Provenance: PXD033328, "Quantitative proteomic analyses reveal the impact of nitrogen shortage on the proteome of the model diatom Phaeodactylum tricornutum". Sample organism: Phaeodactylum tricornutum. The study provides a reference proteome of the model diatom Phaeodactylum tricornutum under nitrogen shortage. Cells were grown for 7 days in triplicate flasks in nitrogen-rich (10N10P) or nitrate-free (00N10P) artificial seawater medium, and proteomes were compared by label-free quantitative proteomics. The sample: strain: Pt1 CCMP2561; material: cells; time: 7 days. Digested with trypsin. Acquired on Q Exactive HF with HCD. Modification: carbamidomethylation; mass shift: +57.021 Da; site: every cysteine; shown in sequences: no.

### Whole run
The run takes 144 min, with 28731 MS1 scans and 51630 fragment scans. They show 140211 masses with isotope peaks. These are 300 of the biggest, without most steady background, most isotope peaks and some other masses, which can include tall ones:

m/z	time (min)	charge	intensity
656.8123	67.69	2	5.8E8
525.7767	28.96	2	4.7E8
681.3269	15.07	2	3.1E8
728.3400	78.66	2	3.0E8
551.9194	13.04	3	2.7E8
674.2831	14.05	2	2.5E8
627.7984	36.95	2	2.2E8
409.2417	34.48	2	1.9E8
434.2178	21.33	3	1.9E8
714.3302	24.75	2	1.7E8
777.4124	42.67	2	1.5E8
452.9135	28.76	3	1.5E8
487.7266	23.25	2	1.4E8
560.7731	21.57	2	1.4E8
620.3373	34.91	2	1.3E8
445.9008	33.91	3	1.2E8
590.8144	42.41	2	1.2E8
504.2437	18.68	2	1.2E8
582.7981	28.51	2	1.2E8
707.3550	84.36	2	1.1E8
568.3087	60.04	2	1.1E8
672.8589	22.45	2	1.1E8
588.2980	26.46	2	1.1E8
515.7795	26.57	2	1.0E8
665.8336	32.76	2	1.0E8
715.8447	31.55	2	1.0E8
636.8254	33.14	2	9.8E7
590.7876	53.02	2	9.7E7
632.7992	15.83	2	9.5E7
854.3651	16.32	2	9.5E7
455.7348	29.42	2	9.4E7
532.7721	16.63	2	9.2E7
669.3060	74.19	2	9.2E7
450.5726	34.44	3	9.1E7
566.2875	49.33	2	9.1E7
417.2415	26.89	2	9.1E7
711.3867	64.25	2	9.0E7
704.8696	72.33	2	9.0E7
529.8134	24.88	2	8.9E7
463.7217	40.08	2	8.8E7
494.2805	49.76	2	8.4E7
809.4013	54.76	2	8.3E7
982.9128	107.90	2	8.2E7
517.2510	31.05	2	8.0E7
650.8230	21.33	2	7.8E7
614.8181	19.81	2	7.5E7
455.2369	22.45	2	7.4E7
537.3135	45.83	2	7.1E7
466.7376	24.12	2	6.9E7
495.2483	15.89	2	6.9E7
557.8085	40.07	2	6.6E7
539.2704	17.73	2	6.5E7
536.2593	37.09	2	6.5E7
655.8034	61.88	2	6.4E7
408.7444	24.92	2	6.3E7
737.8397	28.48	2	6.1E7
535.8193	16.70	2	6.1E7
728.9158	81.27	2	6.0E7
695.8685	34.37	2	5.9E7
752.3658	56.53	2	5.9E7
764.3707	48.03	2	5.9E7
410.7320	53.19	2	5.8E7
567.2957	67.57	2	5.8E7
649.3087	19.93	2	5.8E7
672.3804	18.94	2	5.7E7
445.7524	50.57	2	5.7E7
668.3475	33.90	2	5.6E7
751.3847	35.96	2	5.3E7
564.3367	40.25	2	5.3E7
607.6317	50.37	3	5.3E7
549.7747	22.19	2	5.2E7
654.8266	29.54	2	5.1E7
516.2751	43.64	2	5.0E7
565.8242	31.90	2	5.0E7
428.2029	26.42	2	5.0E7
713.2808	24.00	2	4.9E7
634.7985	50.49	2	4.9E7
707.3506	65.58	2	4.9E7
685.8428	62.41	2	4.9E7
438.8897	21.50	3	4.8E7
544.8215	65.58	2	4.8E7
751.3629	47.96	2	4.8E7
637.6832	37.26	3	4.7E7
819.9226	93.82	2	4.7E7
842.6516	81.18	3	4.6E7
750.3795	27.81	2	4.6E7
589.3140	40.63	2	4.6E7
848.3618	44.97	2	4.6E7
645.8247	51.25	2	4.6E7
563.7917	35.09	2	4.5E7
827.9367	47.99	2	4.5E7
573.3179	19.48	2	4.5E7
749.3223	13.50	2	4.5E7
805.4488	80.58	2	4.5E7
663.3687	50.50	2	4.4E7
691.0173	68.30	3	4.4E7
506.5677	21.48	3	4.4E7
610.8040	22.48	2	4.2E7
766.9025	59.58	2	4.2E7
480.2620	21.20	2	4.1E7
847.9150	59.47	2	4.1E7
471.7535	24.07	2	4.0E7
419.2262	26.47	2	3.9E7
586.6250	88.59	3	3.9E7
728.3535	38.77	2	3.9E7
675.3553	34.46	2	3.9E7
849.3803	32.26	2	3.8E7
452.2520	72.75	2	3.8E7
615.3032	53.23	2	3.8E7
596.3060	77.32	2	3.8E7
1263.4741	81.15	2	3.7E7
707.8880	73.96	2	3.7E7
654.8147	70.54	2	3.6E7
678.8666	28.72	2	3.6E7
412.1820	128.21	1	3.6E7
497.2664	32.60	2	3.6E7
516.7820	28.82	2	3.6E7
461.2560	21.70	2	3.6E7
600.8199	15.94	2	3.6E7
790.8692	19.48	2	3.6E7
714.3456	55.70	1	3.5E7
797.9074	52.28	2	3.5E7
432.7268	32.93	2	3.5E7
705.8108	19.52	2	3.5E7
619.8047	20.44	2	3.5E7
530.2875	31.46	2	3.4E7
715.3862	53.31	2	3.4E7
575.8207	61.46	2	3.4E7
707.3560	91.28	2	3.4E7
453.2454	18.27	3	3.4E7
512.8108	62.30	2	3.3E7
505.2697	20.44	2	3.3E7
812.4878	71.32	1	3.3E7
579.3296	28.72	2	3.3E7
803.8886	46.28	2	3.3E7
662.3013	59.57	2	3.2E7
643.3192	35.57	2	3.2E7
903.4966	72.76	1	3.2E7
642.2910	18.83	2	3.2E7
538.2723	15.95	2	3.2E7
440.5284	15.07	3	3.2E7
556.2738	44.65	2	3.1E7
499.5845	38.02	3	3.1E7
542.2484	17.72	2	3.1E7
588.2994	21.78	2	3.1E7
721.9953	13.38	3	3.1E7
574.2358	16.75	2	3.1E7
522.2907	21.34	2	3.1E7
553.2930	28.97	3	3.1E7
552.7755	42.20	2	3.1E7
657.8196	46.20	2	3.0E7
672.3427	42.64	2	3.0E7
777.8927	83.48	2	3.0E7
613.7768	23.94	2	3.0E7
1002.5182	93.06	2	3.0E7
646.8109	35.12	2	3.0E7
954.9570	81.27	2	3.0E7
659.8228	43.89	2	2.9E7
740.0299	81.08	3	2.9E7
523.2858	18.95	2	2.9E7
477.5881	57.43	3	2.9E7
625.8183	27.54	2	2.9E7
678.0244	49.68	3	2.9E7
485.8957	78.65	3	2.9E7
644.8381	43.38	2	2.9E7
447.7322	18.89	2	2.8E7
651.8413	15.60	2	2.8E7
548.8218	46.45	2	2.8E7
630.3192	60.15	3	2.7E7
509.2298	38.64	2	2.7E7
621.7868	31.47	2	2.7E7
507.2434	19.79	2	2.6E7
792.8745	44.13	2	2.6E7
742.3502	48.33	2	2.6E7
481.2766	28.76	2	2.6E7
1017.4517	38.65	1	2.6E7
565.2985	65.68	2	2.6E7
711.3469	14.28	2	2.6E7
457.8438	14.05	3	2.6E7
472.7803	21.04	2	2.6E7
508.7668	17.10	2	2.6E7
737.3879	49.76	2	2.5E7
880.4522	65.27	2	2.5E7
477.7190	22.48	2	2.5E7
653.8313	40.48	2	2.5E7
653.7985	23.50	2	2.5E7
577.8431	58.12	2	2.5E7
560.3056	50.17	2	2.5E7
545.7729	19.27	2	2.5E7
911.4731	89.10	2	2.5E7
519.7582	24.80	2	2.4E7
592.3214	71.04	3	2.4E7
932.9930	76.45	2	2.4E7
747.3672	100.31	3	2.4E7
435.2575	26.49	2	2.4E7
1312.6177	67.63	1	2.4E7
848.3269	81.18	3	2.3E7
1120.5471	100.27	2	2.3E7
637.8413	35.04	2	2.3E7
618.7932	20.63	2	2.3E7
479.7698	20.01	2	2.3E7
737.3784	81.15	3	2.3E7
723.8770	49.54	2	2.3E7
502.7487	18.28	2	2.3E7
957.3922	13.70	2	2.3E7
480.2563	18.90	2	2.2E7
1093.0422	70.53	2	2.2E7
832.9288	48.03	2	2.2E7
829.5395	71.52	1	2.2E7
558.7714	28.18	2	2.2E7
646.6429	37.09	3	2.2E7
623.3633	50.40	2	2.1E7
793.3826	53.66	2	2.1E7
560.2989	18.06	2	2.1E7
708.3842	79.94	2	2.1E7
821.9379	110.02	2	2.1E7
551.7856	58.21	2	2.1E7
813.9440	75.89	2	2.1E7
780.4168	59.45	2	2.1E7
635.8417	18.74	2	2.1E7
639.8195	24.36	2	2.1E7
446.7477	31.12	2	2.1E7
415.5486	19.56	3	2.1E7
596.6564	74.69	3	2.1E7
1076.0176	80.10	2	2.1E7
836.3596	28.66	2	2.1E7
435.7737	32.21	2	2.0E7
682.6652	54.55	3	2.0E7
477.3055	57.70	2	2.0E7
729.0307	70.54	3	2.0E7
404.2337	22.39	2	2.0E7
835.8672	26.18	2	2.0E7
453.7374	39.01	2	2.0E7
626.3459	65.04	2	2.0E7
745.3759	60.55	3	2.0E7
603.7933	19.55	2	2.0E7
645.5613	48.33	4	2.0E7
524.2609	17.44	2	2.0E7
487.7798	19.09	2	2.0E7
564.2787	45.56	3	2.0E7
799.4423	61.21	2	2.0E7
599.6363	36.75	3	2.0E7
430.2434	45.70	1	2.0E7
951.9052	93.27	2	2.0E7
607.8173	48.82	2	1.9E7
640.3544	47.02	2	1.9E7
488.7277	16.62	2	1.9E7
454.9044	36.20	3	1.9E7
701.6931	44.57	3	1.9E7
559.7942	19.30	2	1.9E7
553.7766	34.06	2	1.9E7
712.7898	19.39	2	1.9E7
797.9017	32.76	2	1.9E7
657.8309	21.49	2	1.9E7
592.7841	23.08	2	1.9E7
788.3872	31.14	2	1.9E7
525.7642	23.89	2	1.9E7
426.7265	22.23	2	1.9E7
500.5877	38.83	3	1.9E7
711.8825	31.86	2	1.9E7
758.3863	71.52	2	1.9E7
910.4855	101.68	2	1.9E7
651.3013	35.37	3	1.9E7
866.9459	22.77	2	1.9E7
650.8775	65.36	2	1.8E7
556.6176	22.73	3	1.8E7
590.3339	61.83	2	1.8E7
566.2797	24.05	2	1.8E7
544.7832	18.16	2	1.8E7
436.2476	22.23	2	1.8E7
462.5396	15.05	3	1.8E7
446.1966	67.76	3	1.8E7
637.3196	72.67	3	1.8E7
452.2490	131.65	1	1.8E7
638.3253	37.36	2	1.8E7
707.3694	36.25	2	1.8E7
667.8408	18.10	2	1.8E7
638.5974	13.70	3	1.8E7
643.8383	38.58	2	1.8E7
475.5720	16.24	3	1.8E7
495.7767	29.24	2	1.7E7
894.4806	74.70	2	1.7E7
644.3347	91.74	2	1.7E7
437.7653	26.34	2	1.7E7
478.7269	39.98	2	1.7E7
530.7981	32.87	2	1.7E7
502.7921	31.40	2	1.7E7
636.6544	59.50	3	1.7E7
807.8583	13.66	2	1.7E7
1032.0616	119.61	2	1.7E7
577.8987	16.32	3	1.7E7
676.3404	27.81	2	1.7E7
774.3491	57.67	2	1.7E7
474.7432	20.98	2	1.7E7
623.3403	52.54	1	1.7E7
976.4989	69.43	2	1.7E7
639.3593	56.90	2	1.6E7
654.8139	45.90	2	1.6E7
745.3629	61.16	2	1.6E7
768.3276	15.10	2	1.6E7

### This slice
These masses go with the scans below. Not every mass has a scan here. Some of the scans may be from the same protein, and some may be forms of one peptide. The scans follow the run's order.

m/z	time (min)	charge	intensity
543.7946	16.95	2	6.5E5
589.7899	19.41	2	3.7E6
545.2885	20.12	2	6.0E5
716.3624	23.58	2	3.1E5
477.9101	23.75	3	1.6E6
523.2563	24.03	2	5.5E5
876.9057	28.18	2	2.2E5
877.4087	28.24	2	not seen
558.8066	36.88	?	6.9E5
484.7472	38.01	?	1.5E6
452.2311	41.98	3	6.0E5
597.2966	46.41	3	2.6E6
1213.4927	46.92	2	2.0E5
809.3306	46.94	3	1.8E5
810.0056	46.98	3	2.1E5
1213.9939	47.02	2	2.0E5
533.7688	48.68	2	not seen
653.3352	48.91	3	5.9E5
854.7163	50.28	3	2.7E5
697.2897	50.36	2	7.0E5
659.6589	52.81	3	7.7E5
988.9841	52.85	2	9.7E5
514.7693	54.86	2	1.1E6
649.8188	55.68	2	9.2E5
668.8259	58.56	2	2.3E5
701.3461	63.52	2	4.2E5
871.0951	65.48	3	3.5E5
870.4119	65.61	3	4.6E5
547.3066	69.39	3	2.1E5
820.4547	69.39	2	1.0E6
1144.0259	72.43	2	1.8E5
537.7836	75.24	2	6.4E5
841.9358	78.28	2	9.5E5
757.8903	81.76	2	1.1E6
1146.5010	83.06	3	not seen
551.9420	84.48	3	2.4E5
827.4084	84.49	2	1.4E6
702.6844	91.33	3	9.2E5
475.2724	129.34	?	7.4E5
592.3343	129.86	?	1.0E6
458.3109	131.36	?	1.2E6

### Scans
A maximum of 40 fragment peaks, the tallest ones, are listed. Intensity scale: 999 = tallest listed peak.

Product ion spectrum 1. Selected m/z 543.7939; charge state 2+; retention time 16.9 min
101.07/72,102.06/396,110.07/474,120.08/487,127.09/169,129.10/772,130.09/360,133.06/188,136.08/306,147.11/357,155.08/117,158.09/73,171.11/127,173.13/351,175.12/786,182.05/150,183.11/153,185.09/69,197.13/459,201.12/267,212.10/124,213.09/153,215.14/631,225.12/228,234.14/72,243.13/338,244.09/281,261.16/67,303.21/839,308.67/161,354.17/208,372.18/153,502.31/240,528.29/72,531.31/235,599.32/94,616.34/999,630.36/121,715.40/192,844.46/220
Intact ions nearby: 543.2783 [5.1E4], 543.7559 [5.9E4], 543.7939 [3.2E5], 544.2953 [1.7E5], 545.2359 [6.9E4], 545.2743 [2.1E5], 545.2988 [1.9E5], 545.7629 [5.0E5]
Peaks accounted for:
- 175.12: y1
- 303.21: y2
- 616.34: y5
- 308.67: y5^2
- 715.40: y6
- 844.46: y7
- 243.13: b2
- 372.18: b3
- 158.09: y1-NH3
- 225.12: b2-H2O
- 354.17: b3-H2O
- 102.06: a1
- 215.14: a2
- 197.13: int VP
Top hit: ELEVPTDKR - confident, 99%
Protein: Carbamoyl phosphate synthase arginine-specific large chain (PHATRDRAFT_24195, B7GEG8)

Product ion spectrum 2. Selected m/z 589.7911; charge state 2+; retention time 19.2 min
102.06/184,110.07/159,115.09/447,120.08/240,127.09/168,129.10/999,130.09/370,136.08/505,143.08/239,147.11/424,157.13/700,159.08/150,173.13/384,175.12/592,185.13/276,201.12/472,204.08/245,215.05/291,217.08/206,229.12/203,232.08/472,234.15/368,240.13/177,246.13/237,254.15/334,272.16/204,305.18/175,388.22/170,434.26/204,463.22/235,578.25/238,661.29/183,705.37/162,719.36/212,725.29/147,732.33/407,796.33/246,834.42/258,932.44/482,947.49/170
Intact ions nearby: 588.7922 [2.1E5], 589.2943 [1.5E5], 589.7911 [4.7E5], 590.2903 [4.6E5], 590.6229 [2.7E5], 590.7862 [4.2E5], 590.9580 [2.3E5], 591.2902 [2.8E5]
Peaks accounted for:
- 147.11: y1
- 234.15: y2
- 434.26: y4
- 705.37: y7
- 834.42: y8
- 232.08: b2
- 129.10: y1-H2O
- 130.09: y1-NH3
- 204.08: a2
- 102.06: imm E
Top hit: ACLEEAATVSK - confident, 99%
Protein: Carbamoyl phosphate synthase arginine-specific large chain (PHATRDRAFT_24195, B7GEG8)
Looks chimeric with: AISLAM[Oxidation]DNSSR/2 at m/z 590.79, with y1 175.12, b2 185.13, b3 272.16, y4 463.22, y5 578.25, y6 725.29, y7 796.33

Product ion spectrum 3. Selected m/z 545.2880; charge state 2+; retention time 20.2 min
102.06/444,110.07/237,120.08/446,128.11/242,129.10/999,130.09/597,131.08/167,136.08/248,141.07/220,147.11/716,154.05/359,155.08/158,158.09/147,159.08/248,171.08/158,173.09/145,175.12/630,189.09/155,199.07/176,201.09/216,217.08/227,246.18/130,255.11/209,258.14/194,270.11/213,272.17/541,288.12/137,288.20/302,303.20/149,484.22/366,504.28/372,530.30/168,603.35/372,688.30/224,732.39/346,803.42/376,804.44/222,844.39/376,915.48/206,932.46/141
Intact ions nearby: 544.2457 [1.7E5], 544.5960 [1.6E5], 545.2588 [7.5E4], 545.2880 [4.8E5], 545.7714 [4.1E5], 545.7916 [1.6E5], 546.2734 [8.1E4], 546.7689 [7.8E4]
Peaks accounted for:
- 147.11: y1
- 246.18: y2
- 303.20: y3
- 484.22: b4
- 688.30: b6
- 844.39: b8
- 129.10: y1-H2O
- 130.09: y1-NH3
- 255.11: b2-NH3
- 270.11: int PN[Deamidated]G
- 120.08: imm F
Top hit: DRPN[Deamidated]GFVGVK - confident, 98%
Protein: Carbamoyl phosphate synthase arginine-specific large chain (PHATRDRAFT_24195, B7GEG8)

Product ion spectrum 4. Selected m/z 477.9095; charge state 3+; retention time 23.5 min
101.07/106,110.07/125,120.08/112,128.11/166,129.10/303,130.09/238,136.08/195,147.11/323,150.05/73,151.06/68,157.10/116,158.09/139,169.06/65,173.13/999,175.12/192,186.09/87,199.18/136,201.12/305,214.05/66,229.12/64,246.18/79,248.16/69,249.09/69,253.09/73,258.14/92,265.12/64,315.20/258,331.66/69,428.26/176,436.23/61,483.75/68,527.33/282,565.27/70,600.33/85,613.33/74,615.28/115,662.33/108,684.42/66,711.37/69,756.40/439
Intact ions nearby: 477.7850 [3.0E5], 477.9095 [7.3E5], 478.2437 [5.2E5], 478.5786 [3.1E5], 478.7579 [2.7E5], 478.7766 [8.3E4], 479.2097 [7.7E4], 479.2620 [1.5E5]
Peaks accounted for:
- 147.11: y1
- 248.16: y2
- 613.33: y5
- 249.09: b2
- 129.10: y1-H2O
- 130.09: y1-NH3
- 483.75: y8-NH3^2
- 101.07: imm Q
- 110.07: imm H
Top hit: TM[Oxidation]TVQEIHDITK - probable, 90%
Protein: Carbamoyl phosphate synthase arginine-specific large chain (PHATRDRAFT_24195, B7GEG8)
Looks chimeric with: SLGGDVPVGR/2 at m/z 478.76, with y1 175.12, b2 201.12, b3 258.14, y4 428.26, y5 527.33, y8 756.40

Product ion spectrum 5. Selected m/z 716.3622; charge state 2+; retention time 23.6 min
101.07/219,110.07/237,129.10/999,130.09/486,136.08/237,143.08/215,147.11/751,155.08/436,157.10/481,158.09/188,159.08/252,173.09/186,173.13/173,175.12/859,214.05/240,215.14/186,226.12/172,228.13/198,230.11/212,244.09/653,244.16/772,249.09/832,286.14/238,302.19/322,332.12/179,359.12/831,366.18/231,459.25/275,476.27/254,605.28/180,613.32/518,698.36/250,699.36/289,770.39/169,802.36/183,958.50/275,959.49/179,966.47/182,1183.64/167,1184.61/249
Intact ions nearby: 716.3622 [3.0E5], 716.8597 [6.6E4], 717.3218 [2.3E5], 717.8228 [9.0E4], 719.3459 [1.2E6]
Same neutral mass as scan 4, at another charge and at about the same time. Recurring here: scan 4's b2, y1 and y5.
Peaks accounted for:
- 147.11: y1
- 476.27: y4
- 613.32: y5
- 1183.64: y10
- 249.09: b2
- 129.10: y1-H2O
- 130.09: y1-NH3
- 966.47: y8-NH3
- 286.14: b3-CH4SO
- 332.12: b3-H2O
- 802.36: b7-NH3
- 366.18: int IHD
- 101.07: imm Q
- 110.07: imm H
Top hit: TM[Oxidation]TVQEIHDITK - probable, 90%
Protein: Carbamoyl phosphate synthase arginine-specific large chain (PHATRDRAFT_24195, B7GEG8)

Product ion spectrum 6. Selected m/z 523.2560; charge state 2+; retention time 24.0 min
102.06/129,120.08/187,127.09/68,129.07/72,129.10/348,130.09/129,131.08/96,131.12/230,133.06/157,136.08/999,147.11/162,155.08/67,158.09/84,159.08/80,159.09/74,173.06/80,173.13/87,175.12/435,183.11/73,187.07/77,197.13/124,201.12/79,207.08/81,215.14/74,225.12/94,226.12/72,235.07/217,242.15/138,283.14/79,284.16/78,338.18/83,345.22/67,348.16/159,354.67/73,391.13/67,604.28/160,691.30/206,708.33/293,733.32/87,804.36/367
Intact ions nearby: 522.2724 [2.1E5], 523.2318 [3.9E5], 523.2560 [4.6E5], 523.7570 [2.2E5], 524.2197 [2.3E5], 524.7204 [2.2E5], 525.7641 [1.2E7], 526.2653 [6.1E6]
Peaks accounted for:
- 175.12: y1
- 604.28: y4
- 733.32: y5
- 804.36: y6
- 242.15: b2
- 158.09: y1-NH3
- 225.12: b2-NH3
- 102.06: imm E
- 159.09: imm W
Top hit: LQAEWNER - confident, 99%
Protein: Kelch repeat protein (PTTT1_LOCUS42224, A0A8J9XAU0)

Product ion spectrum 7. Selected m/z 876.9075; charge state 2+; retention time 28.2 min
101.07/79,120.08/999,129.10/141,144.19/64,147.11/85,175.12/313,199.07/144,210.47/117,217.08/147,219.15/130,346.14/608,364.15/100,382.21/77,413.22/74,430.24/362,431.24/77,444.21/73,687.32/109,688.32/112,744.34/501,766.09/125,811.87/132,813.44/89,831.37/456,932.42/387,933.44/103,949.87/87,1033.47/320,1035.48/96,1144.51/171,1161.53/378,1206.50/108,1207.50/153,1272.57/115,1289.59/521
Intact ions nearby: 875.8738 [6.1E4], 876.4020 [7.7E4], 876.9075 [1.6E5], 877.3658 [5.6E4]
Peaks accounted for:
- 175.12: y1
- 430.24: y4
- 687.32: y6
- 744.34: y7
- 831.37: y8
- 932.42: y9
- 1033.47: y10
- 1161.53: y11
- 1289.59: y12
- 811.87: y15^2
- 217.08: b2
- 364.15: b3
- 413.22: y4-NH3
- 1272.57: y12-NH3
- 199.07: b2-H2O
- 346.14: b3-H2O
- 101.07: imm Q
- 120.08: imm F
- 688.32: y6+i
Top hit: ESFVQQTTSGPCPSAR as its M+1 isotope - confident, 99%
Protein: Kelch repeat protein (PTTT1_LOCUS42224, A0A8J9XAU0)

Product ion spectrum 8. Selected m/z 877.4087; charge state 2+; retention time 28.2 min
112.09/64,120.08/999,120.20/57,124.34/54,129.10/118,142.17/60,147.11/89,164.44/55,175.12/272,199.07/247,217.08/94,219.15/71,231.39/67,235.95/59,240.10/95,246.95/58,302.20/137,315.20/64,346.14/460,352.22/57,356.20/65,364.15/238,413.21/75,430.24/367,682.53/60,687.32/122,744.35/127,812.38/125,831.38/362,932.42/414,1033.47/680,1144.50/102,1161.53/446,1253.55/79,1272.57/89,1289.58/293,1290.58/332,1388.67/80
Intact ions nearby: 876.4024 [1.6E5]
Peaks accounted for:
- 175.12: y1
- 430.24: y4
- 687.32: y6
- 744.35: y7
- 831.38: y8
- 932.42: y9
- 1033.47: y10
- 1161.53: y11
- 1289.58: y12
- 217.08: b2
- 364.15: b3
- 413.21: y4-NH3
- 1144.50: y11-NH3
- 1272.57: y12-NH3
- 199.07: b2-H2O
- 346.14: b3-H2O
- 112.09: imm R-NH3
- 120.08: imm F
- 1290.58: y12+i
Top hit: ESFVQQTTSGPCPSAR as its M+2 isotope - confident, 99%
Protein: Kelch repeat protein (PTTT1_LOCUS42224, A0A8J9XAU0)

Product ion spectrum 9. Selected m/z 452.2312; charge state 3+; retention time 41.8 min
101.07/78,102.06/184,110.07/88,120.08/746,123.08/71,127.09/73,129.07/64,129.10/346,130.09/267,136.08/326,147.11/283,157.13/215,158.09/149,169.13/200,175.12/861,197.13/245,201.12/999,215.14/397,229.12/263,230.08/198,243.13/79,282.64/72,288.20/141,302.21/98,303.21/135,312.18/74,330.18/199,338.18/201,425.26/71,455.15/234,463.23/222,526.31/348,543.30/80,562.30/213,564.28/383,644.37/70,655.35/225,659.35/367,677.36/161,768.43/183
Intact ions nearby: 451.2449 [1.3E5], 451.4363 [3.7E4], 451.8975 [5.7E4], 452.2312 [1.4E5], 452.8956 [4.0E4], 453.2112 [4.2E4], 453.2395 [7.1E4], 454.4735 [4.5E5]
Peaks accounted for:
- 175.12: y1
- 312.18: y2
- 425.26: y3
- 526.31: y4
- 655.35: y5
- 768.43: y6
- 158.09: y1-NH3
- 455.15: b5-H2O
- 101.07: a1
- 230.08: int DGG
- 102.06: imm E
- 110.07: imm H
Top hit: QDGGDILETIHR as its M+1 isotope - confident, 99%
Protein: Kelch repeat protein (PTTT1_LOCUS42224, A0A8J9XAU0)

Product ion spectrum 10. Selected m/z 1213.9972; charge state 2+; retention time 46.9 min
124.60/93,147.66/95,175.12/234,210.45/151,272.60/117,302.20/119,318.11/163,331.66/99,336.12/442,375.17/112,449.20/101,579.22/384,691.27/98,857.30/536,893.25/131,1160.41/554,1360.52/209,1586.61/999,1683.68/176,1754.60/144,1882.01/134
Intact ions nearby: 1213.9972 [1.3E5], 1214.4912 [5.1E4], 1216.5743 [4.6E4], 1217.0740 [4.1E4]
Peaks accounted for:
- 175.12: y1
- 579.22: y4
- 857.30: y6
- 1160.41: y9
- 1360.52: y11
- 1586.61: y13
- 336.12: b3
- 449.20: b4
- 318.11: b3-H2O
Top hit: STM[Oxidation]INYNPETVSTDYDECDR as its M+1 isotope - probable, 85%
Protein: Carbamoyl phosphate synthase arginine-specific large chain (PHATRDRAFT_24195, B7GEG8)

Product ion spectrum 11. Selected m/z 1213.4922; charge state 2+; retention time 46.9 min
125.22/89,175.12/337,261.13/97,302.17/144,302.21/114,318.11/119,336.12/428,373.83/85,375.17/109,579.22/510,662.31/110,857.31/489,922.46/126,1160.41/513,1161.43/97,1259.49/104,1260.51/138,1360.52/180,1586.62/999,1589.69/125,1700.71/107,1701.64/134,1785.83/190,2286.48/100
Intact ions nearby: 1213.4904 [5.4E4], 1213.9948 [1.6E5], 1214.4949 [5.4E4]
Peaks accounted for:
- 175.12: y1
- 579.22: y4
- 857.31: y6
- 1160.41: y9
- 1259.49: y10
- 1360.52: y11
- 1586.62: y13
- 336.12: b3
- 318.11: b3-H2O
- 662.31: b6-CH4SO
- 261.13: int M[Oxidation]I
Top hit: STM[Oxidation]INYNPETVSTDYDECDR - probable, 90%
Protein: Carbamoyl phosphate synthase arginine-specific large chain (PHATRDRAFT_24195, B7GEG8)

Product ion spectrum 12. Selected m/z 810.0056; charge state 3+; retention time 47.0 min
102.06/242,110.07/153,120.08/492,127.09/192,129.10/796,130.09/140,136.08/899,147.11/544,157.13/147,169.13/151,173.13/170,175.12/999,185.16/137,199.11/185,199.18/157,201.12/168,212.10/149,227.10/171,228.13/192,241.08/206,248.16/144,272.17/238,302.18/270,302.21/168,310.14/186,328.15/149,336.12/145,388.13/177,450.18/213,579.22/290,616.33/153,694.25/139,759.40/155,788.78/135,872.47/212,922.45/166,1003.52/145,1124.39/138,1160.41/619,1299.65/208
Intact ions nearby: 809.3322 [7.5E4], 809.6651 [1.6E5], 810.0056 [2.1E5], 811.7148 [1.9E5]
Peaks accounted for:
- 175.12: y1
- 450.18: y3
- 579.22: y4
- 694.25: y5
- 1160.41: y9
- 336.12: b3
- 310.14: int PET-H2O
- 328.15: int PET
- 102.06: imm E
- 136.08: imm Y
Top hit: STM[Oxidation]INYNPETVSTDYDECDR as its M+2 isotope - likely, 65%
Protein: Carbamoyl phosphate synthase arginine-specific large chain (PHATRDRAFT_24195, B7GEG8), if the peptide is right

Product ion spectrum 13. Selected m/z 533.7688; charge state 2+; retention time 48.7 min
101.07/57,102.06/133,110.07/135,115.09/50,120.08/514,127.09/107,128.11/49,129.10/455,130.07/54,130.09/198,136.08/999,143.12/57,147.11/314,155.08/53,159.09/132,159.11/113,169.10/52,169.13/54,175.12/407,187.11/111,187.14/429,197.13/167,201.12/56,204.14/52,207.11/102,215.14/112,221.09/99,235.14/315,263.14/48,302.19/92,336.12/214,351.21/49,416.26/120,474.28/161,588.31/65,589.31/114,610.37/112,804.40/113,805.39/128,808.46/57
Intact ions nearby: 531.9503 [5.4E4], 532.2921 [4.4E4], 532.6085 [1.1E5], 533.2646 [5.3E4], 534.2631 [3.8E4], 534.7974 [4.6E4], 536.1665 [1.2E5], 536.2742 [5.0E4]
Peaks accounted for:
- 175.12: y1
- 474.28: y3
- 589.31: y4
- 804.40: y6
- 263.14: b2
- 235.14: a2
- 136.08: imm Y
- 159.09: imm W
Top hit: YVTNDLWR - probable, 95%
Protein: Kelch repeat protein (PTTT1_LOCUS42224, A0A8J9XAU0)

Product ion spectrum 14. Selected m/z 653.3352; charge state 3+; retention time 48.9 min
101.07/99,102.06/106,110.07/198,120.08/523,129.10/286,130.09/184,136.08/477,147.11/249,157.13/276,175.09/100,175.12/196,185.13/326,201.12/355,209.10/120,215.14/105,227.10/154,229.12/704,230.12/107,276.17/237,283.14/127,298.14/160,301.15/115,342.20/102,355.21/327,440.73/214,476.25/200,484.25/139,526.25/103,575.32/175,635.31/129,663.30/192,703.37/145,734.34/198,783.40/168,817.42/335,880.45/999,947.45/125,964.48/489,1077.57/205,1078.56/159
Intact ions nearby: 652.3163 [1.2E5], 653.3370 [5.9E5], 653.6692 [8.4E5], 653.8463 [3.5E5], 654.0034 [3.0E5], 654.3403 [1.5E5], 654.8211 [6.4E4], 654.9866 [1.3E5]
Peaks accounted for:
- 147.11: y1
- 355.21: y3
- 484.25: y4
- 783.40: y7
- 880.45: y8
- 440.73: y8^2
- 185.13: b2
- 129.10: y1-H2O
- 130.09: y1-NH3
- 201.12: y2-NH3
- 947.45: b9-H2O
- 157.13: a2
- 209.10: int HA
- 215.14: int TI
- 227.10: int PE
- 283.14: int TAQ-H2O
- 301.15: int TAQ
- 526.25: int PEAVE
- 663.30: int PEAVEH
- 101.07: imm Q
- 102.06: imm E
- 110.07: imm H
- 136.08: imm Y
Top hit: IAESYTAQTIPEAVEHAK - probable, 90%
Protein: Carbamoyl phosphate synthase arginine-specific large chain (PHATRDRAFT_24195, B7GEG8)
Looks chimeric with: VEIFNQVAETR/2 at m/z 653.34, with y1 175.12, b2 229.12, y2 276.17, b3 342.20, y4 476.25, y5 575.32, y6 703.37, y7 817.42, y8 964.48, y9 1077.57

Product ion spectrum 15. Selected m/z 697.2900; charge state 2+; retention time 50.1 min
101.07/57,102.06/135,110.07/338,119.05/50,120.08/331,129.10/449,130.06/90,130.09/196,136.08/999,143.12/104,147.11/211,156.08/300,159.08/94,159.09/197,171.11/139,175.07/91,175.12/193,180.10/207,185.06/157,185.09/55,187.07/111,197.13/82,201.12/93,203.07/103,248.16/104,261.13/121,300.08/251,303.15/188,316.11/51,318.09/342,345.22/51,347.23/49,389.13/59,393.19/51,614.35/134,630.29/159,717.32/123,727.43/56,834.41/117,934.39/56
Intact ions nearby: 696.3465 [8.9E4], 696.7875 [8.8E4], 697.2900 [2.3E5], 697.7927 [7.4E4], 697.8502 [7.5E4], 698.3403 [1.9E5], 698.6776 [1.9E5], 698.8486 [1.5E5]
Peaks accounted for:
- 156.08: y1
- 303.15: y2
- 630.29: y5
- 717.32: y6
- 203.07: b2
- 318.09: b3
- 389.13: b4
- 185.06: b2-H2O
- 300.08: b3-H2O
- 175.07: a2
- 102.06: imm E
- 110.07: imm H
- 120.08: imm F
- 159.09: imm W
Top hit: DSDAWTSPTEFH as its M+1 isotope - confident, 99%
Protein: Carbamoyl phosphate synthase arginine-specific large chain (PHATRDRAFT_24195, B7GEG8)

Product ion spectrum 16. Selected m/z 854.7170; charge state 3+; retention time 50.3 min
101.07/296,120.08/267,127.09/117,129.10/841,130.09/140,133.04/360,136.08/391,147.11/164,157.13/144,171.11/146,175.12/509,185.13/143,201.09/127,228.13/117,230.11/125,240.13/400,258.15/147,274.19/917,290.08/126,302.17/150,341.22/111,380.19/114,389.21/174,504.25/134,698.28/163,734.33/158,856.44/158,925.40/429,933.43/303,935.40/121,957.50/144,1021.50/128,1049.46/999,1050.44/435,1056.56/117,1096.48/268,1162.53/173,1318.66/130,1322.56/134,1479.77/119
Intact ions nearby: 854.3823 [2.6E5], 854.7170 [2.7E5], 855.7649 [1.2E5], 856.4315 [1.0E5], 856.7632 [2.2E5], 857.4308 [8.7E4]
Peaks accounted for:
- 175.12: y1
- 274.19: y2
- 389.21: y3
- 504.25: y4
- 734.33: y6
- 935.40: y8
- 1049.46: y10
- 1162.53: y11
- 1322.56: y12
- 698.28: b6
- 925.40: b8
- 157.13: int IA-CO
- 171.11: int LG
- 185.13: int IA
- 201.09: int AE
- 228.13: int VQ
- 290.08: int EC
- 341.22: int VQI
- 101.07: imm Q
- 133.04: imm C(cam)
- 136.08: imm Y
Top hit: KM[Oxidation]GYSDVQIAECLGGNSTEDDVR as its M+2 isotope - confident, 99%
Protein: Carbamoyl phosphate synthase arginine-specific large chain (PHATRDRAFT_24195, B7GEG8)

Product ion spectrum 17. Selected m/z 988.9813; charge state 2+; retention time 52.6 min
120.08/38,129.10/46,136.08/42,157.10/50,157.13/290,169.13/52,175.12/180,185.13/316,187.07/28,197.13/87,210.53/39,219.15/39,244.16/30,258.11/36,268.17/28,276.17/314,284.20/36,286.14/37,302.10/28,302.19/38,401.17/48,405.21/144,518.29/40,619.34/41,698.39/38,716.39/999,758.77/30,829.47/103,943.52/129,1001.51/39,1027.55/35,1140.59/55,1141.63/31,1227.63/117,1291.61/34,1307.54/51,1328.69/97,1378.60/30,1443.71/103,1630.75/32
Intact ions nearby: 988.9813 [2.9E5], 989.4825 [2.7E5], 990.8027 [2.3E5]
Peaks accounted for:
- 175.12: y1
- 276.17: y2
- 405.21: y3
- 518.29: y4
- 619.34: y5
- 716.39: y6
- 829.47: y7
- 943.52: y8
- 1291.61: y11
- 185.13: b2
- 284.20: b3
- 698.39: y6-H2O
- 1227.63: y11-CH4SO
- 1328.69: y12-CH4SO
- 1443.71: y13-CH4SO
- 157.13: a2
- 129.10: int VG-CO
- 157.10: int VG
- 187.07: int GE
- 286.14: int VGE
- 302.10: int GED
- 401.17: int VGED
Top hit: AIVGEDTSNM[Oxidation]NLPTLETR - confident, 99%
Protein: Carbamoyl phosphate synthase arginine-specific large chain (PHATRDRAFT_24195, B7GEG8)

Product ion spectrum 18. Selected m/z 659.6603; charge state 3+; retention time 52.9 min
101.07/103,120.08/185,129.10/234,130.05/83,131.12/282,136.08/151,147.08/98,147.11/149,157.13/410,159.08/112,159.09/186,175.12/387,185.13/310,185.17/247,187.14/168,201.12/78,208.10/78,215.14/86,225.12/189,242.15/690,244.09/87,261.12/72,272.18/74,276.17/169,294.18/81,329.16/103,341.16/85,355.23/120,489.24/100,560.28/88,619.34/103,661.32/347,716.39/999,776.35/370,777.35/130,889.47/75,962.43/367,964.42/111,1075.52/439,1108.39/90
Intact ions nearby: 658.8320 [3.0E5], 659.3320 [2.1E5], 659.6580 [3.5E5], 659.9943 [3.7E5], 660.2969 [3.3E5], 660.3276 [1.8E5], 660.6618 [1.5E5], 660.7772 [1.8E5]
The same neutral mass as scan 17, at another charge and at about the same time. Recurring here: scan 17's b2, y1, y2, y5 and y6.
Peaks accounted for:
- 175.12: y1
- 276.17: y2
- 619.34: y5
- 716.39: y6
- 185.13: b2
- 157.13: a2
Top hit: AIVGEDTSNM[Oxidation]NLPTLETR - probable, 90%
Protein: Carbamoyl phosphate synthase arginine-specific large chain (PHATRDRAFT_24195, B7GEG8)

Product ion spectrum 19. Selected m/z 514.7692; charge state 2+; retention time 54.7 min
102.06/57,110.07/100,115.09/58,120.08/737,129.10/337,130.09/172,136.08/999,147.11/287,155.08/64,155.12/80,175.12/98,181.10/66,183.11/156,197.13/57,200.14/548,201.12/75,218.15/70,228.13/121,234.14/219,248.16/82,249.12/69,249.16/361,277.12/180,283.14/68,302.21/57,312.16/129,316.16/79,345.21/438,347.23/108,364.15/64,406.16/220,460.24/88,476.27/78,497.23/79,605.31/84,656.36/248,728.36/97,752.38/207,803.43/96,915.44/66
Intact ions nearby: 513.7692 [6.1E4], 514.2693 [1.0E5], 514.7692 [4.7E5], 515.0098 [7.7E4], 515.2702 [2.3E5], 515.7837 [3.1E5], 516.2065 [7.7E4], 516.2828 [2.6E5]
Peaks accounted for:
- 147.11: y1
- 234.14: y2
- 347.23: y3
- 476.27: y4
- 605.31: y5
- 752.38: y6
- 915.44: y7
- 129.10: y1-H2O
- 130.09: y1-NH3
- 249.16: a2
- 183.11: int LS-H2O
- 201.12: int LS
- 249.12: int FE-CO
- 277.12: int FE
- 406.16: int FEE
- 102.06: imm E
- 120.08: imm F
- 136.08: imm Y
Top hit: LYFEELSK - confident, 99%
Protein: Carbamoyl phosphate synthase arginine-specific large chain (PHATRDRAFT_24195, B7GEG8)

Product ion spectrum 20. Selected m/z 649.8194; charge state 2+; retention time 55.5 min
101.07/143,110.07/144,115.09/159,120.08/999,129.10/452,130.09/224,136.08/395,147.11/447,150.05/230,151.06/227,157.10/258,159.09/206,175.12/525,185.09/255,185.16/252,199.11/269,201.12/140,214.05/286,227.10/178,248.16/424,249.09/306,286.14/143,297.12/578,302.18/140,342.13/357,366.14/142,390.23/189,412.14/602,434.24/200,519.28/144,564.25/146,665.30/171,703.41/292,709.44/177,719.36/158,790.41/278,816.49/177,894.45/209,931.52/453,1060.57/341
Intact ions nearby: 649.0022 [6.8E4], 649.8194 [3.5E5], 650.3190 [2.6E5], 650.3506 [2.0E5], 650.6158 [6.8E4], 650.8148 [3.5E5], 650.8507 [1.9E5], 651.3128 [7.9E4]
Peaks accounted for:
- 147.11: y1
- 248.16: y2
- 390.23: y4
- 519.28: y5
- 894.45: y8
- 249.09: b2
- 129.10: y1-H2O
- 130.09: y1-NH3
- 185.09: b2-CH4SO
- 120.08: imm F
Top hit: TM[Oxidation]GVDFIEAATK - confident, 99%
Protein: Carbamoyl phosphate synthase arginine-specific large chain (PHATRDRAFT_24195, B7GEG8)

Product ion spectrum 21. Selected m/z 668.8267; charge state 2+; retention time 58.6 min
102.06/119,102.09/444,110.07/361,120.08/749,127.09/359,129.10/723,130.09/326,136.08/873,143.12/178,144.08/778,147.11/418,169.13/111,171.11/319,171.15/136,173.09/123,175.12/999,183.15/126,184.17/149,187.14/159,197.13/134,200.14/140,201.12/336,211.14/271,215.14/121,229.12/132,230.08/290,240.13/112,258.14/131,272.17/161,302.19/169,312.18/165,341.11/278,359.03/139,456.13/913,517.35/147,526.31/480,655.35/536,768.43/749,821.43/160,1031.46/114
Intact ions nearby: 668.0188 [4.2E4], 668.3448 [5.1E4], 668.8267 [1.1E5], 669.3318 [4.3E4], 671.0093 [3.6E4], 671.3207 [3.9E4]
Peaks accounted for:
- 175.12: y1
- 312.18: y2
- 526.31: y4
- 655.35: y5
- 768.43: y6
- 341.11: b4
- 456.13: b5
- 230.08: int DGG
- 102.06: imm E
- 110.07: imm H
Top hit: [Gln->pyro-Glu]-QDGGDILETIHR - confident, 99%
Protein: Kelch repeat protein (PTTT1_LOCUS42224, A0A8J9XAU0)

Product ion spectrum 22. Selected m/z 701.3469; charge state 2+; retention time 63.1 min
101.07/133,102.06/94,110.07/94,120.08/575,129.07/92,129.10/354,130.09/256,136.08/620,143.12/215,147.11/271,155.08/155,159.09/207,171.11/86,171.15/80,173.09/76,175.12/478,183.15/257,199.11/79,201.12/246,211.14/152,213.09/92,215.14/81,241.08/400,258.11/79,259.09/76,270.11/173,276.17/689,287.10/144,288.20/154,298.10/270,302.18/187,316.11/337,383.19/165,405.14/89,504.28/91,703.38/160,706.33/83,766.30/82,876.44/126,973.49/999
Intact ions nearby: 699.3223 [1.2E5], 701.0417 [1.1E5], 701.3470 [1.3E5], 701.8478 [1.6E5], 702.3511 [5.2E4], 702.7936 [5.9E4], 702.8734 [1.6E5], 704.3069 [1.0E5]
Peaks accounted for:
- 175.12: y1
- 276.17: y2
- 504.28: y4
- 706.33: y6
- 876.44: y8
- 973.49: y9
- 259.09: b2
- 316.11: b3
- 241.08: b2-H2O
- 298.10: b3-H2O
- 102.06: a1
- 143.12: int GI-CO
- 155.08: int PG
- 171.11: int GI
- 183.15: int IP-CO
- 201.12: int LS
- 211.14: int IP
Top hit: EEGIPGLSDIDTR - confident, 99%
Protein: Carbamoyl phosphate synthase arginine-specific large chain (PHATRDRAFT_24195, B7GEG8)

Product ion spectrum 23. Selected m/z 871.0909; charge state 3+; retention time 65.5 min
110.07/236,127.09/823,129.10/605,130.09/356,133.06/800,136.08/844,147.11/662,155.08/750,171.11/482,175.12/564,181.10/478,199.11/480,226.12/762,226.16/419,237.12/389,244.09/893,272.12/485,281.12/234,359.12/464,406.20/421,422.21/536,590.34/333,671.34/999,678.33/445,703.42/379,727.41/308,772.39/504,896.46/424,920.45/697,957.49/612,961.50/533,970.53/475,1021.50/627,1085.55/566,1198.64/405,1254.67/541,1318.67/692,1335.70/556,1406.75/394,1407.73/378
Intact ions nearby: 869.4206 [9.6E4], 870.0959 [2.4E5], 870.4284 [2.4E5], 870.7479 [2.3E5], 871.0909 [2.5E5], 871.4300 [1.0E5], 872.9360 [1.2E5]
Peaks accounted for:
- 175.12: y1
- 671.34: y7
- 772.39: y8
- 970.53: y10
- 1085.55: y11
- 1198.64: y12
- 1335.70: y13
- 1406.75: y14
- 244.09: b2
- 359.12: b3
- 1318.67: y13-NH3
- 110.07: imm H
Top hit: DQDSGTTNPTWAHLDVVTPGGPTSR as its M+2 isotope - probable, 85% or DQDSGTTN[Deamidated]PTWAHLDVVTPGGPTSR as its M+1 isotope - unlikely, 5%
Either deamidation, or the instrument picked a heavier isotope.
Protein: Kelch repeat protein (PTTT1_LOCUS42224, A0A8J9XAU0)

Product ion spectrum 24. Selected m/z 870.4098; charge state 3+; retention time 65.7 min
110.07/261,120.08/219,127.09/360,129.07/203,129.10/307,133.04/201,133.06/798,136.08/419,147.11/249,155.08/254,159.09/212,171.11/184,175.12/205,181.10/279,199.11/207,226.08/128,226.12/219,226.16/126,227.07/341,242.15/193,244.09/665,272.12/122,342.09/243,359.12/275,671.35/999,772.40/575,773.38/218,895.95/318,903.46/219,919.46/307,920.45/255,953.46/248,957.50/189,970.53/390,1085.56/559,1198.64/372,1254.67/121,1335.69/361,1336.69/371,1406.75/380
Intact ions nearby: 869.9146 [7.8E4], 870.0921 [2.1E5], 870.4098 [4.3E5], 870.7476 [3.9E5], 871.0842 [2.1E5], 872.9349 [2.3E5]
Peaks accounted for:
- 175.12: y1
- 671.35: y7
- 772.40: y8
- 970.53: y10
- 1085.56: y11
- 1198.64: y12
- 1406.75: y14
- 244.09: b2
- 359.12: b3
- 226.08: b2-H2O
- 227.07: b2-NH3
- 342.09: b3-NH3
- 127.09: int PG-CO
- 155.08: int PG
- 171.11: int PT-CO
- 181.10: int PT-H2O
- 199.11: int PT
- 110.07: imm H
- 159.09: imm W
Top hit: DQDSGTTNPTWAHLDVVTPGGPTSR - probable, 90%
Protein: Kelch repeat protein (PTTT1_LOCUS42224, A0A8J9XAU0)

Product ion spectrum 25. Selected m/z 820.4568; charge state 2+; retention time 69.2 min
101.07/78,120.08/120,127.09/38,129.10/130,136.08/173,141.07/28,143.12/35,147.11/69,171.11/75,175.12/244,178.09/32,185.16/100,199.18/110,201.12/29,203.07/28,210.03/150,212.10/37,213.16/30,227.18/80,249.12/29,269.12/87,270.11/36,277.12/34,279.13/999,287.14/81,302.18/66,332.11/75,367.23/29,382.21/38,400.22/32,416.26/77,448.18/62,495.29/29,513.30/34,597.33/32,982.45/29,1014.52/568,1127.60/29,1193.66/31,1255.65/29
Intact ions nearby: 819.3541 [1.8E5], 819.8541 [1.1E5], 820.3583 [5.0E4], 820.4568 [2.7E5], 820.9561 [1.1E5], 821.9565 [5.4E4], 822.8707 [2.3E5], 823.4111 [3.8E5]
Peaks accounted for:
- 175.12: y1
- 1014.52: y9
- 1127.60: y10
- 227.18: b2
- 513.30: b5
- 367.23: b4-H2O
- 495.29: b5-H2O
- 199.18: a2
- 269.12: int GTQ-H2O
- 287.14: int GTQ
- 400.22: int LGTQ
- 101.07: imm Q
Top hit: ILGTQIPAVINTEDR - probable, 90%
Protein: Carbamoyl phosphate synthase arginine-specific large chain (PHATRDRAFT_24195, B7GEG8)

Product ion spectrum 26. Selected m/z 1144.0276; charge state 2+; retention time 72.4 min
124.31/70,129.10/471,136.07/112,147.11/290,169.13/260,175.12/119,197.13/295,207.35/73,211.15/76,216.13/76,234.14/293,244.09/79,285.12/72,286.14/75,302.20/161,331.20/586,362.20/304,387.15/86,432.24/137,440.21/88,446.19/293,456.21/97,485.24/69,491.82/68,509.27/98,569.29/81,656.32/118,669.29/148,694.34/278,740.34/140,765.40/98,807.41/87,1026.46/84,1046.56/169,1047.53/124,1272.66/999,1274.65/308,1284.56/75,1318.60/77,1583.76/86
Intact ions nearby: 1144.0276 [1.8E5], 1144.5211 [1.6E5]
Peaks accounted for:
- 147.11: y1
- 234.14: y2
- 362.20: y4
- 509.27: y5
- 740.34: y7
- 456.21: b5
- 569.29: b6
- 129.10: y1-H2O
- 216.13: y2-H2O
Top hit: GSDPVLGVEM[Oxidation]ASTGEVACFGASK as its M+2 isotope - probable, 90%
Protein: Carbamoyl phosphate synthase arginine-specific large chain (PHATRDRAFT_24195, B7GEG8)

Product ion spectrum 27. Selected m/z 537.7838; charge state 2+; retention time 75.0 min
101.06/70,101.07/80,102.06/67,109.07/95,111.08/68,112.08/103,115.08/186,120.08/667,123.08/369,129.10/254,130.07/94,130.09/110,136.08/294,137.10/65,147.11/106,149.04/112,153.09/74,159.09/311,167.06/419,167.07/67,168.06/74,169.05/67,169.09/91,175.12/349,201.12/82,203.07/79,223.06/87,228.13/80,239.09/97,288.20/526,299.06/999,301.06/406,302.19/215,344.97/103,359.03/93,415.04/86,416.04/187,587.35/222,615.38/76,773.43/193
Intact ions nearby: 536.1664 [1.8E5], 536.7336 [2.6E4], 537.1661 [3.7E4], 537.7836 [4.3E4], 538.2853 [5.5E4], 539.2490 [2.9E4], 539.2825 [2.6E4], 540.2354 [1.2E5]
Peaks accounted for:
- 175.12: y1
- 288.20: y2
- 587.35: y5
- 773.43: y6
- 203.07: b2
- 159.09: imm W
Top hit: SDVWALDLR - probable, 85%
Protein: Kelch repeat protein (PTTT1_LOCUS42224, A0A8J9XAU0)

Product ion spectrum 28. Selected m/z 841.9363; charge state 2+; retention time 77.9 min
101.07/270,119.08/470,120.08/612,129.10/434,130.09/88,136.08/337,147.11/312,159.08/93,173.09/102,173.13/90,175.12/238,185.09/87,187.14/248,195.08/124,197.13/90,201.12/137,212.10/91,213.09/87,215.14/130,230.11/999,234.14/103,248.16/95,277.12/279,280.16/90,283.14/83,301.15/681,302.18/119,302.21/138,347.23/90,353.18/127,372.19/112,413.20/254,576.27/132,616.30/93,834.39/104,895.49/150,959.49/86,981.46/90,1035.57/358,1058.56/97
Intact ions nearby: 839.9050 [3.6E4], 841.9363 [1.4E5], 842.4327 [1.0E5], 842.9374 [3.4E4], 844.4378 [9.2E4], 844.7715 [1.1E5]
Peaks accounted for:
- 147.11: y1
- 248.16: y2
- 347.23: y3
- 1035.57: y9
- 230.11: b2
- 301.15: b3
- 372.19: b4
- 129.10: y1-H2O
- 130.09: y1-NH3
- 212.10: b2-H2O
- 213.09: b2-NH3
- 173.13: int SL-CO
- 185.09: int PS
- 201.12: int SL
- 277.12: int FE
- 413.20: int PSLD
- 576.27: int PSLDY
- 101.07: imm Q
- 120.08: imm F
- 136.08: imm Y
Top hit: TQAAFEPSLDYIVTK - confident, 99%
Protein: Carbamoyl phosphate synthase arginine-specific large chain (PHATRDRAFT_24195, B7GEG8)

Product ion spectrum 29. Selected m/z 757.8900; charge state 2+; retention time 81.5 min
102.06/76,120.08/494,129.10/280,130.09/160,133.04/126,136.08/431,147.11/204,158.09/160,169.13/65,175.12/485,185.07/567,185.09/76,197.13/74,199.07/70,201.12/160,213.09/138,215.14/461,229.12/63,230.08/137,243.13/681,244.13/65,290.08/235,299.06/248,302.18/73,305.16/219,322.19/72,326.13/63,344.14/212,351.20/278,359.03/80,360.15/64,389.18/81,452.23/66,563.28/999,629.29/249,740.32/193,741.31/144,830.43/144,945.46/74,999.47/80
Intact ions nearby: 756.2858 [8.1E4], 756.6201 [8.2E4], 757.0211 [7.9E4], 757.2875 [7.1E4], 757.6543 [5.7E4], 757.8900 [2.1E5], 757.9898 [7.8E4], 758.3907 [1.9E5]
Peaks accounted for:
- 147.11: y1
- 351.20: y3
- 563.28: y5
- 830.43: y8
- 945.46: y9
- 243.13: b2
- 129.10: y1-H2O
- 130.09: y1-NH3
- 215.14: a2
- 169.13: int PV-CO
- 185.09: int PD-CO
- 197.13: int PV
- 201.12: int EV-CO
- 213.09: int PD
- 229.12: int EV
- 326.13: int EVD-H2O
- 344.14: int EVD
- 360.15: int PDF
- 102.06: imm E
- 120.08: imm F
Top hit: IEVDLDAPVPDFGK - probable, 90%
Protein: Carbamoyl phosphate synthase arginine-specific large chain (PHATRDRAFT_24195, B7GEG8)

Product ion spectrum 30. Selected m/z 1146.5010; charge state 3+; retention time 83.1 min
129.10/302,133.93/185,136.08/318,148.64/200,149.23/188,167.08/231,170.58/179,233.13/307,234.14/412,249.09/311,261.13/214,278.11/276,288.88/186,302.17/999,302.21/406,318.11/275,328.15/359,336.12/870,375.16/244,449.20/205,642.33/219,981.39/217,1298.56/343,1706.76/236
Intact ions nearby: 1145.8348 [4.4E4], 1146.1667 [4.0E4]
Peaks accounted for:
- 234.14: y2
- 1298.56: y21^2
- 336.12: b3
- 449.20: b4
- 129.10: y1-H2O
- 318.11: b3-H2O
- 328.15: int PET
- 375.16: int YNP
- 136.08: imm Y
Top hit: STM[Oxidation]INYNPETVSTDYDECDRLYFEELSK as its M+2 isotope - possible, 50%
Protein: Carbamoyl phosphate synthase arginine-specific large chain (PHATRDRAFT_24195, B7GEG8), if the peptide is right

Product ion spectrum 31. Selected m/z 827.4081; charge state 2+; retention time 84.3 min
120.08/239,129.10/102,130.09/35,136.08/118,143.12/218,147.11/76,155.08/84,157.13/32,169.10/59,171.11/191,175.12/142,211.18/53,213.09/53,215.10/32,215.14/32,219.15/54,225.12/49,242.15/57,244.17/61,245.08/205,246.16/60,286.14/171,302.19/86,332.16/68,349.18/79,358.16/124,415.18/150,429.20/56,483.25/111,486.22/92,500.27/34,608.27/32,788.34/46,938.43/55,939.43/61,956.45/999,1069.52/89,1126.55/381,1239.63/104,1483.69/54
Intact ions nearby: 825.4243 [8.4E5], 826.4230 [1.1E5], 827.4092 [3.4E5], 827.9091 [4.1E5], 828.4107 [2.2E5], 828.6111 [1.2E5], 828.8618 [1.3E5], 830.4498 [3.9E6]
Peaks accounted for:
- 175.12: y1
- 349.18: y3
- 956.45: y8
- 1069.52: y9
- 1126.55: y10
- 1239.63: y11
- 1483.69: y13
- 171.11: b2
- 286.14: b3
- 415.18: b4
- 332.16: y3-NH3
- 608.27: y5-NH3
- 938.43: y8-H2O
- 143.12: a2
- 169.10: int PA
- 215.10: int VD
- 245.08: int DE
- 358.16: int DEL
- 120.08: imm F
- 136.08: imm Y
- 939.43: y8-H2O+i
Top hit: AVDELGLPAYFESSR - confident, 99%
Protein: Carbamoyl phosphate synthase arginine-specific large chain (PHATRDRAFT_24195, B7GEG8)

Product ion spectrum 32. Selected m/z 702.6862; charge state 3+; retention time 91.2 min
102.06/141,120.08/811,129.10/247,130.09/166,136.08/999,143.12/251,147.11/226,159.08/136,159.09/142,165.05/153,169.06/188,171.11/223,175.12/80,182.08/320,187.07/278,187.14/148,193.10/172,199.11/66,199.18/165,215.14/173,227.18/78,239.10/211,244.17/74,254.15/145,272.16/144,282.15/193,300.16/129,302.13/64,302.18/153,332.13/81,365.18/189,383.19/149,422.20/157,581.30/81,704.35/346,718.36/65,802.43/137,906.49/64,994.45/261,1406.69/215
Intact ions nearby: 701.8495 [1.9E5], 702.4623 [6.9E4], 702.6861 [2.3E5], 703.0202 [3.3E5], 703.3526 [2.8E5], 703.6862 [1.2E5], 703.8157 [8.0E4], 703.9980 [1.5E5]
Peaks accounted for:
- 147.11: y1
- 581.30: y5
- 718.36: y6
- 994.45: y8
- 1406.69: y12
- 187.07: b2
- 300.16: b3
- 129.10: y1-H2O
- 130.09: y1-NH3
- 169.06: b2-H2O
- 282.15: b3-H2O
- 383.19: b4-H2O
- 102.06: a1
- 159.08: a2
- 272.16: a3
- 143.12: int GL-CO
- 171.11: int GL
- 187.14: int LT-CO
- 199.11: int PT
- 215.14: int LT
- 120.08: imm F
- 136.08: imm Y
Top hit: EGLTGLEPTTLFEHYAAEK - probable, 90%
Protein: Carbamoyl phosphate synthase arginine-specific large chain (PHATRDRAFT_24195, B7GEG8)

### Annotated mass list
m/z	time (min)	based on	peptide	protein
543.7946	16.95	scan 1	ELEVPTDKR	Carbamoyl phosphate synthase arginine-specific large chain (B7GEG8)
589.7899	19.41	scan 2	ACLEEAATVSK	Carbamoyl phosphate synthase arginine-specific large chain (B7GEG8)
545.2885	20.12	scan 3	DRPN[Deamidated]GFVGVK	Carbamoyl phosphate synthase arginine-specific large chain (B7GEG8)
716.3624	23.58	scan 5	TM[Oxidation]TVQEIHDITK	Carbamoyl phosphate synthase arginine-specific large chain (B7GEG8)
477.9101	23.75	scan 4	TM[Oxidation]TVQEIHDITK	Carbamoyl phosphate synthase arginine-specific large chain (B7GEG8)
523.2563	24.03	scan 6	LQAEWNER	Kelch repeat protein (A0A8J9XAU0)
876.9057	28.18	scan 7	ESFVQQTTSGPCPSAR as its M+1 isotope	Kelch repeat protein (A0A8J9XAU0)
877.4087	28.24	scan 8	ESFVQQTTSGPCPSAR as its M+2 isotope	Kelch repeat protein (A0A8J9XAU0)
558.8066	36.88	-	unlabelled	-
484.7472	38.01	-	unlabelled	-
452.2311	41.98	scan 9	QDGGDILETIHR as its M+1 isotope	Kelch repeat protein (A0A8J9XAU0)
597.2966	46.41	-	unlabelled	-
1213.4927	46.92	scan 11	STM[Oxidation]INYNPETVSTDYDECDR	Carbamoyl phosphate synthase arginine-specific large chain (B7GEG8)
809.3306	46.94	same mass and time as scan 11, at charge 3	STM[Oxidation]INYNPETVSTDYDECDR	Carbamoyl phosphate synthase arginine-specific large chain (B7GEG8)
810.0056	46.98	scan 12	STM[Oxidation]INYNPETVSTDYDECDR as its M+2 isotope (uncertain)	Carbamoyl phosphate synthase arginine-specific large chain (B7GEG8), if the peptide is right
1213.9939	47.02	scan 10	STM[Oxidation]INYNPETVSTDYDECDR as its M+1 isotope	Carbamoyl phosphate synthase arginine-specific large chain (B7GEG8)
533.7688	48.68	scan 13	YVTNDLWR	Kelch repeat protein (A0A8J9XAU0)
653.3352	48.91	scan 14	IAESYTAQTIPEAVEHAK	Carbamoyl phosphate synthase arginine-specific large chain (B7GEG8)
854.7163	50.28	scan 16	KM[Oxidation]GYSDVQIAECLGGNSTEDDVR as its M+2 isotope	Carbamoyl phosphate synthase arginine-specific large chain (B7GEG8)
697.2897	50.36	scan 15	DSDAWTSPTEFH as its M+1 isotope	Carbamoyl phosphate synthase arginine-specific large chain (B7GEG8)
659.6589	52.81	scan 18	AIVGEDTSNM[Oxidation]NLPTLETR	Carbamoyl phosphate synthase arginine-specific large chain (B7GEG8)
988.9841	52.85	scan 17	AIVGEDTSNM[Oxidation]NLPTLETR	Carbamoyl phosphate synthase arginine-specific large chain (B7GEG8)
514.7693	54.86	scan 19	LYFEELSK	Carbamoyl phosphate synthase arginine-specific large chain (B7GEG8)
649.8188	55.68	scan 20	TM[Oxidation]GVDFIEAATK	Carbamoyl phosphate synthase arginine-specific large chain (B7GEG8)
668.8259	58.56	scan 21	[Gln->pyro-Glu]-QDGGDILETIHR	Kelch repeat protein (A0A8J9XAU0)
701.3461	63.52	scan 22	EEGIPGLSDIDTR	Carbamoyl phosphate synthase arginine-specific large chain (B7GEG8)
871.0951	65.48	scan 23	DQDSGTTNPTWAHLDVVTPGGPTSR as its M+2 isotope	Kelch repeat protein (A0A8J9XAU0)
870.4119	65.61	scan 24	DQDSGTTNPTWAHLDVVTPGGPTSR	Kelch repeat protein (A0A8J9XAU0)
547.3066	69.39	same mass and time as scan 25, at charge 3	ILGTQIPAVINTEDR	Carbamoyl phosphate synthase arginine-specific large chain (B7GEG8)
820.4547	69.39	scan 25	ILGTQIPAVINTEDR	Carbamoyl phosphate synthase arginine-specific large chain (B7GEG8)
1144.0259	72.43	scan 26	GSDPVLGVEM[Oxidation]ASTGEVACFGASK as its M+2 isotope	Carbamoyl phosphate synthase arginine-specific large chain (B7GEG8)
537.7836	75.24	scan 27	SDVWALDLR	Kelch repeat protein (A0A8J9XAU0)
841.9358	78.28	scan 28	TQAAFEPSLDYIVTK	Carbamoyl phosphate synthase arginine-specific large chain (B7GEG8)
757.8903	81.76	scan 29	IEVDLDAPVPDFGK	Carbamoyl phosphate synthase arginine-specific large chain (B7GEG8)
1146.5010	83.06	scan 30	STM[Oxidation]INYNPETVSTDYDECDRLYFEELSK as its M+2 isotope (uncertain)	Carbamoyl phosphate synthase arginine-specific large chain (B7GEG8), if the peptide is right
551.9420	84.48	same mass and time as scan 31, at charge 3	AVDELGLPAYFESSR	Carbamoyl phosphate synthase arginine-specific large chain (B7GEG8)
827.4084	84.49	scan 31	AVDELGLPAYFESSR	Carbamoyl phosphate synthase arginine-specific large chain (B7GEG8)
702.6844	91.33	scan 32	EGLTGLEPTTLFEHYAAEK	Carbamoyl phosphate synthase arginine-specific large chain (B7GEG8)
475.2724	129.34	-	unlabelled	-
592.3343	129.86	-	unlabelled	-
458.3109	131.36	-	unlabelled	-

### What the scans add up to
- Scans 1, 2, 3, 4, 5, 10, 11, 14, 15, 16, 17, 18, 19, 20, 22, 25, 26, 28, 29, 31 and 32: 18 peptides of Carbamoyl phosphate synthase arginine-specific large chain (PHATRDRAFT_24195, B7GEG8). These scans cover residues 56-70, 100-112, 128-141, 487-501, 515-532, 712-726, 792-800, 812-823, 860-882, 963-990, 1103-1113, 1223-1262, 1273-1295 and 1433-1463 of its 1463 residues. Scans 12 and 30 may belong here too.
- Scans 6, 7, 8, 9, 13, 21, 23, 24 and 27: 6 peptides of Kelch repeat protein (PTTT1_LOCUS42224, A0A8J9XAU0). These scans cover residues 9-16, 55-62, 115-126, 132-156, 187-202 and 285-293 of its 338 residues.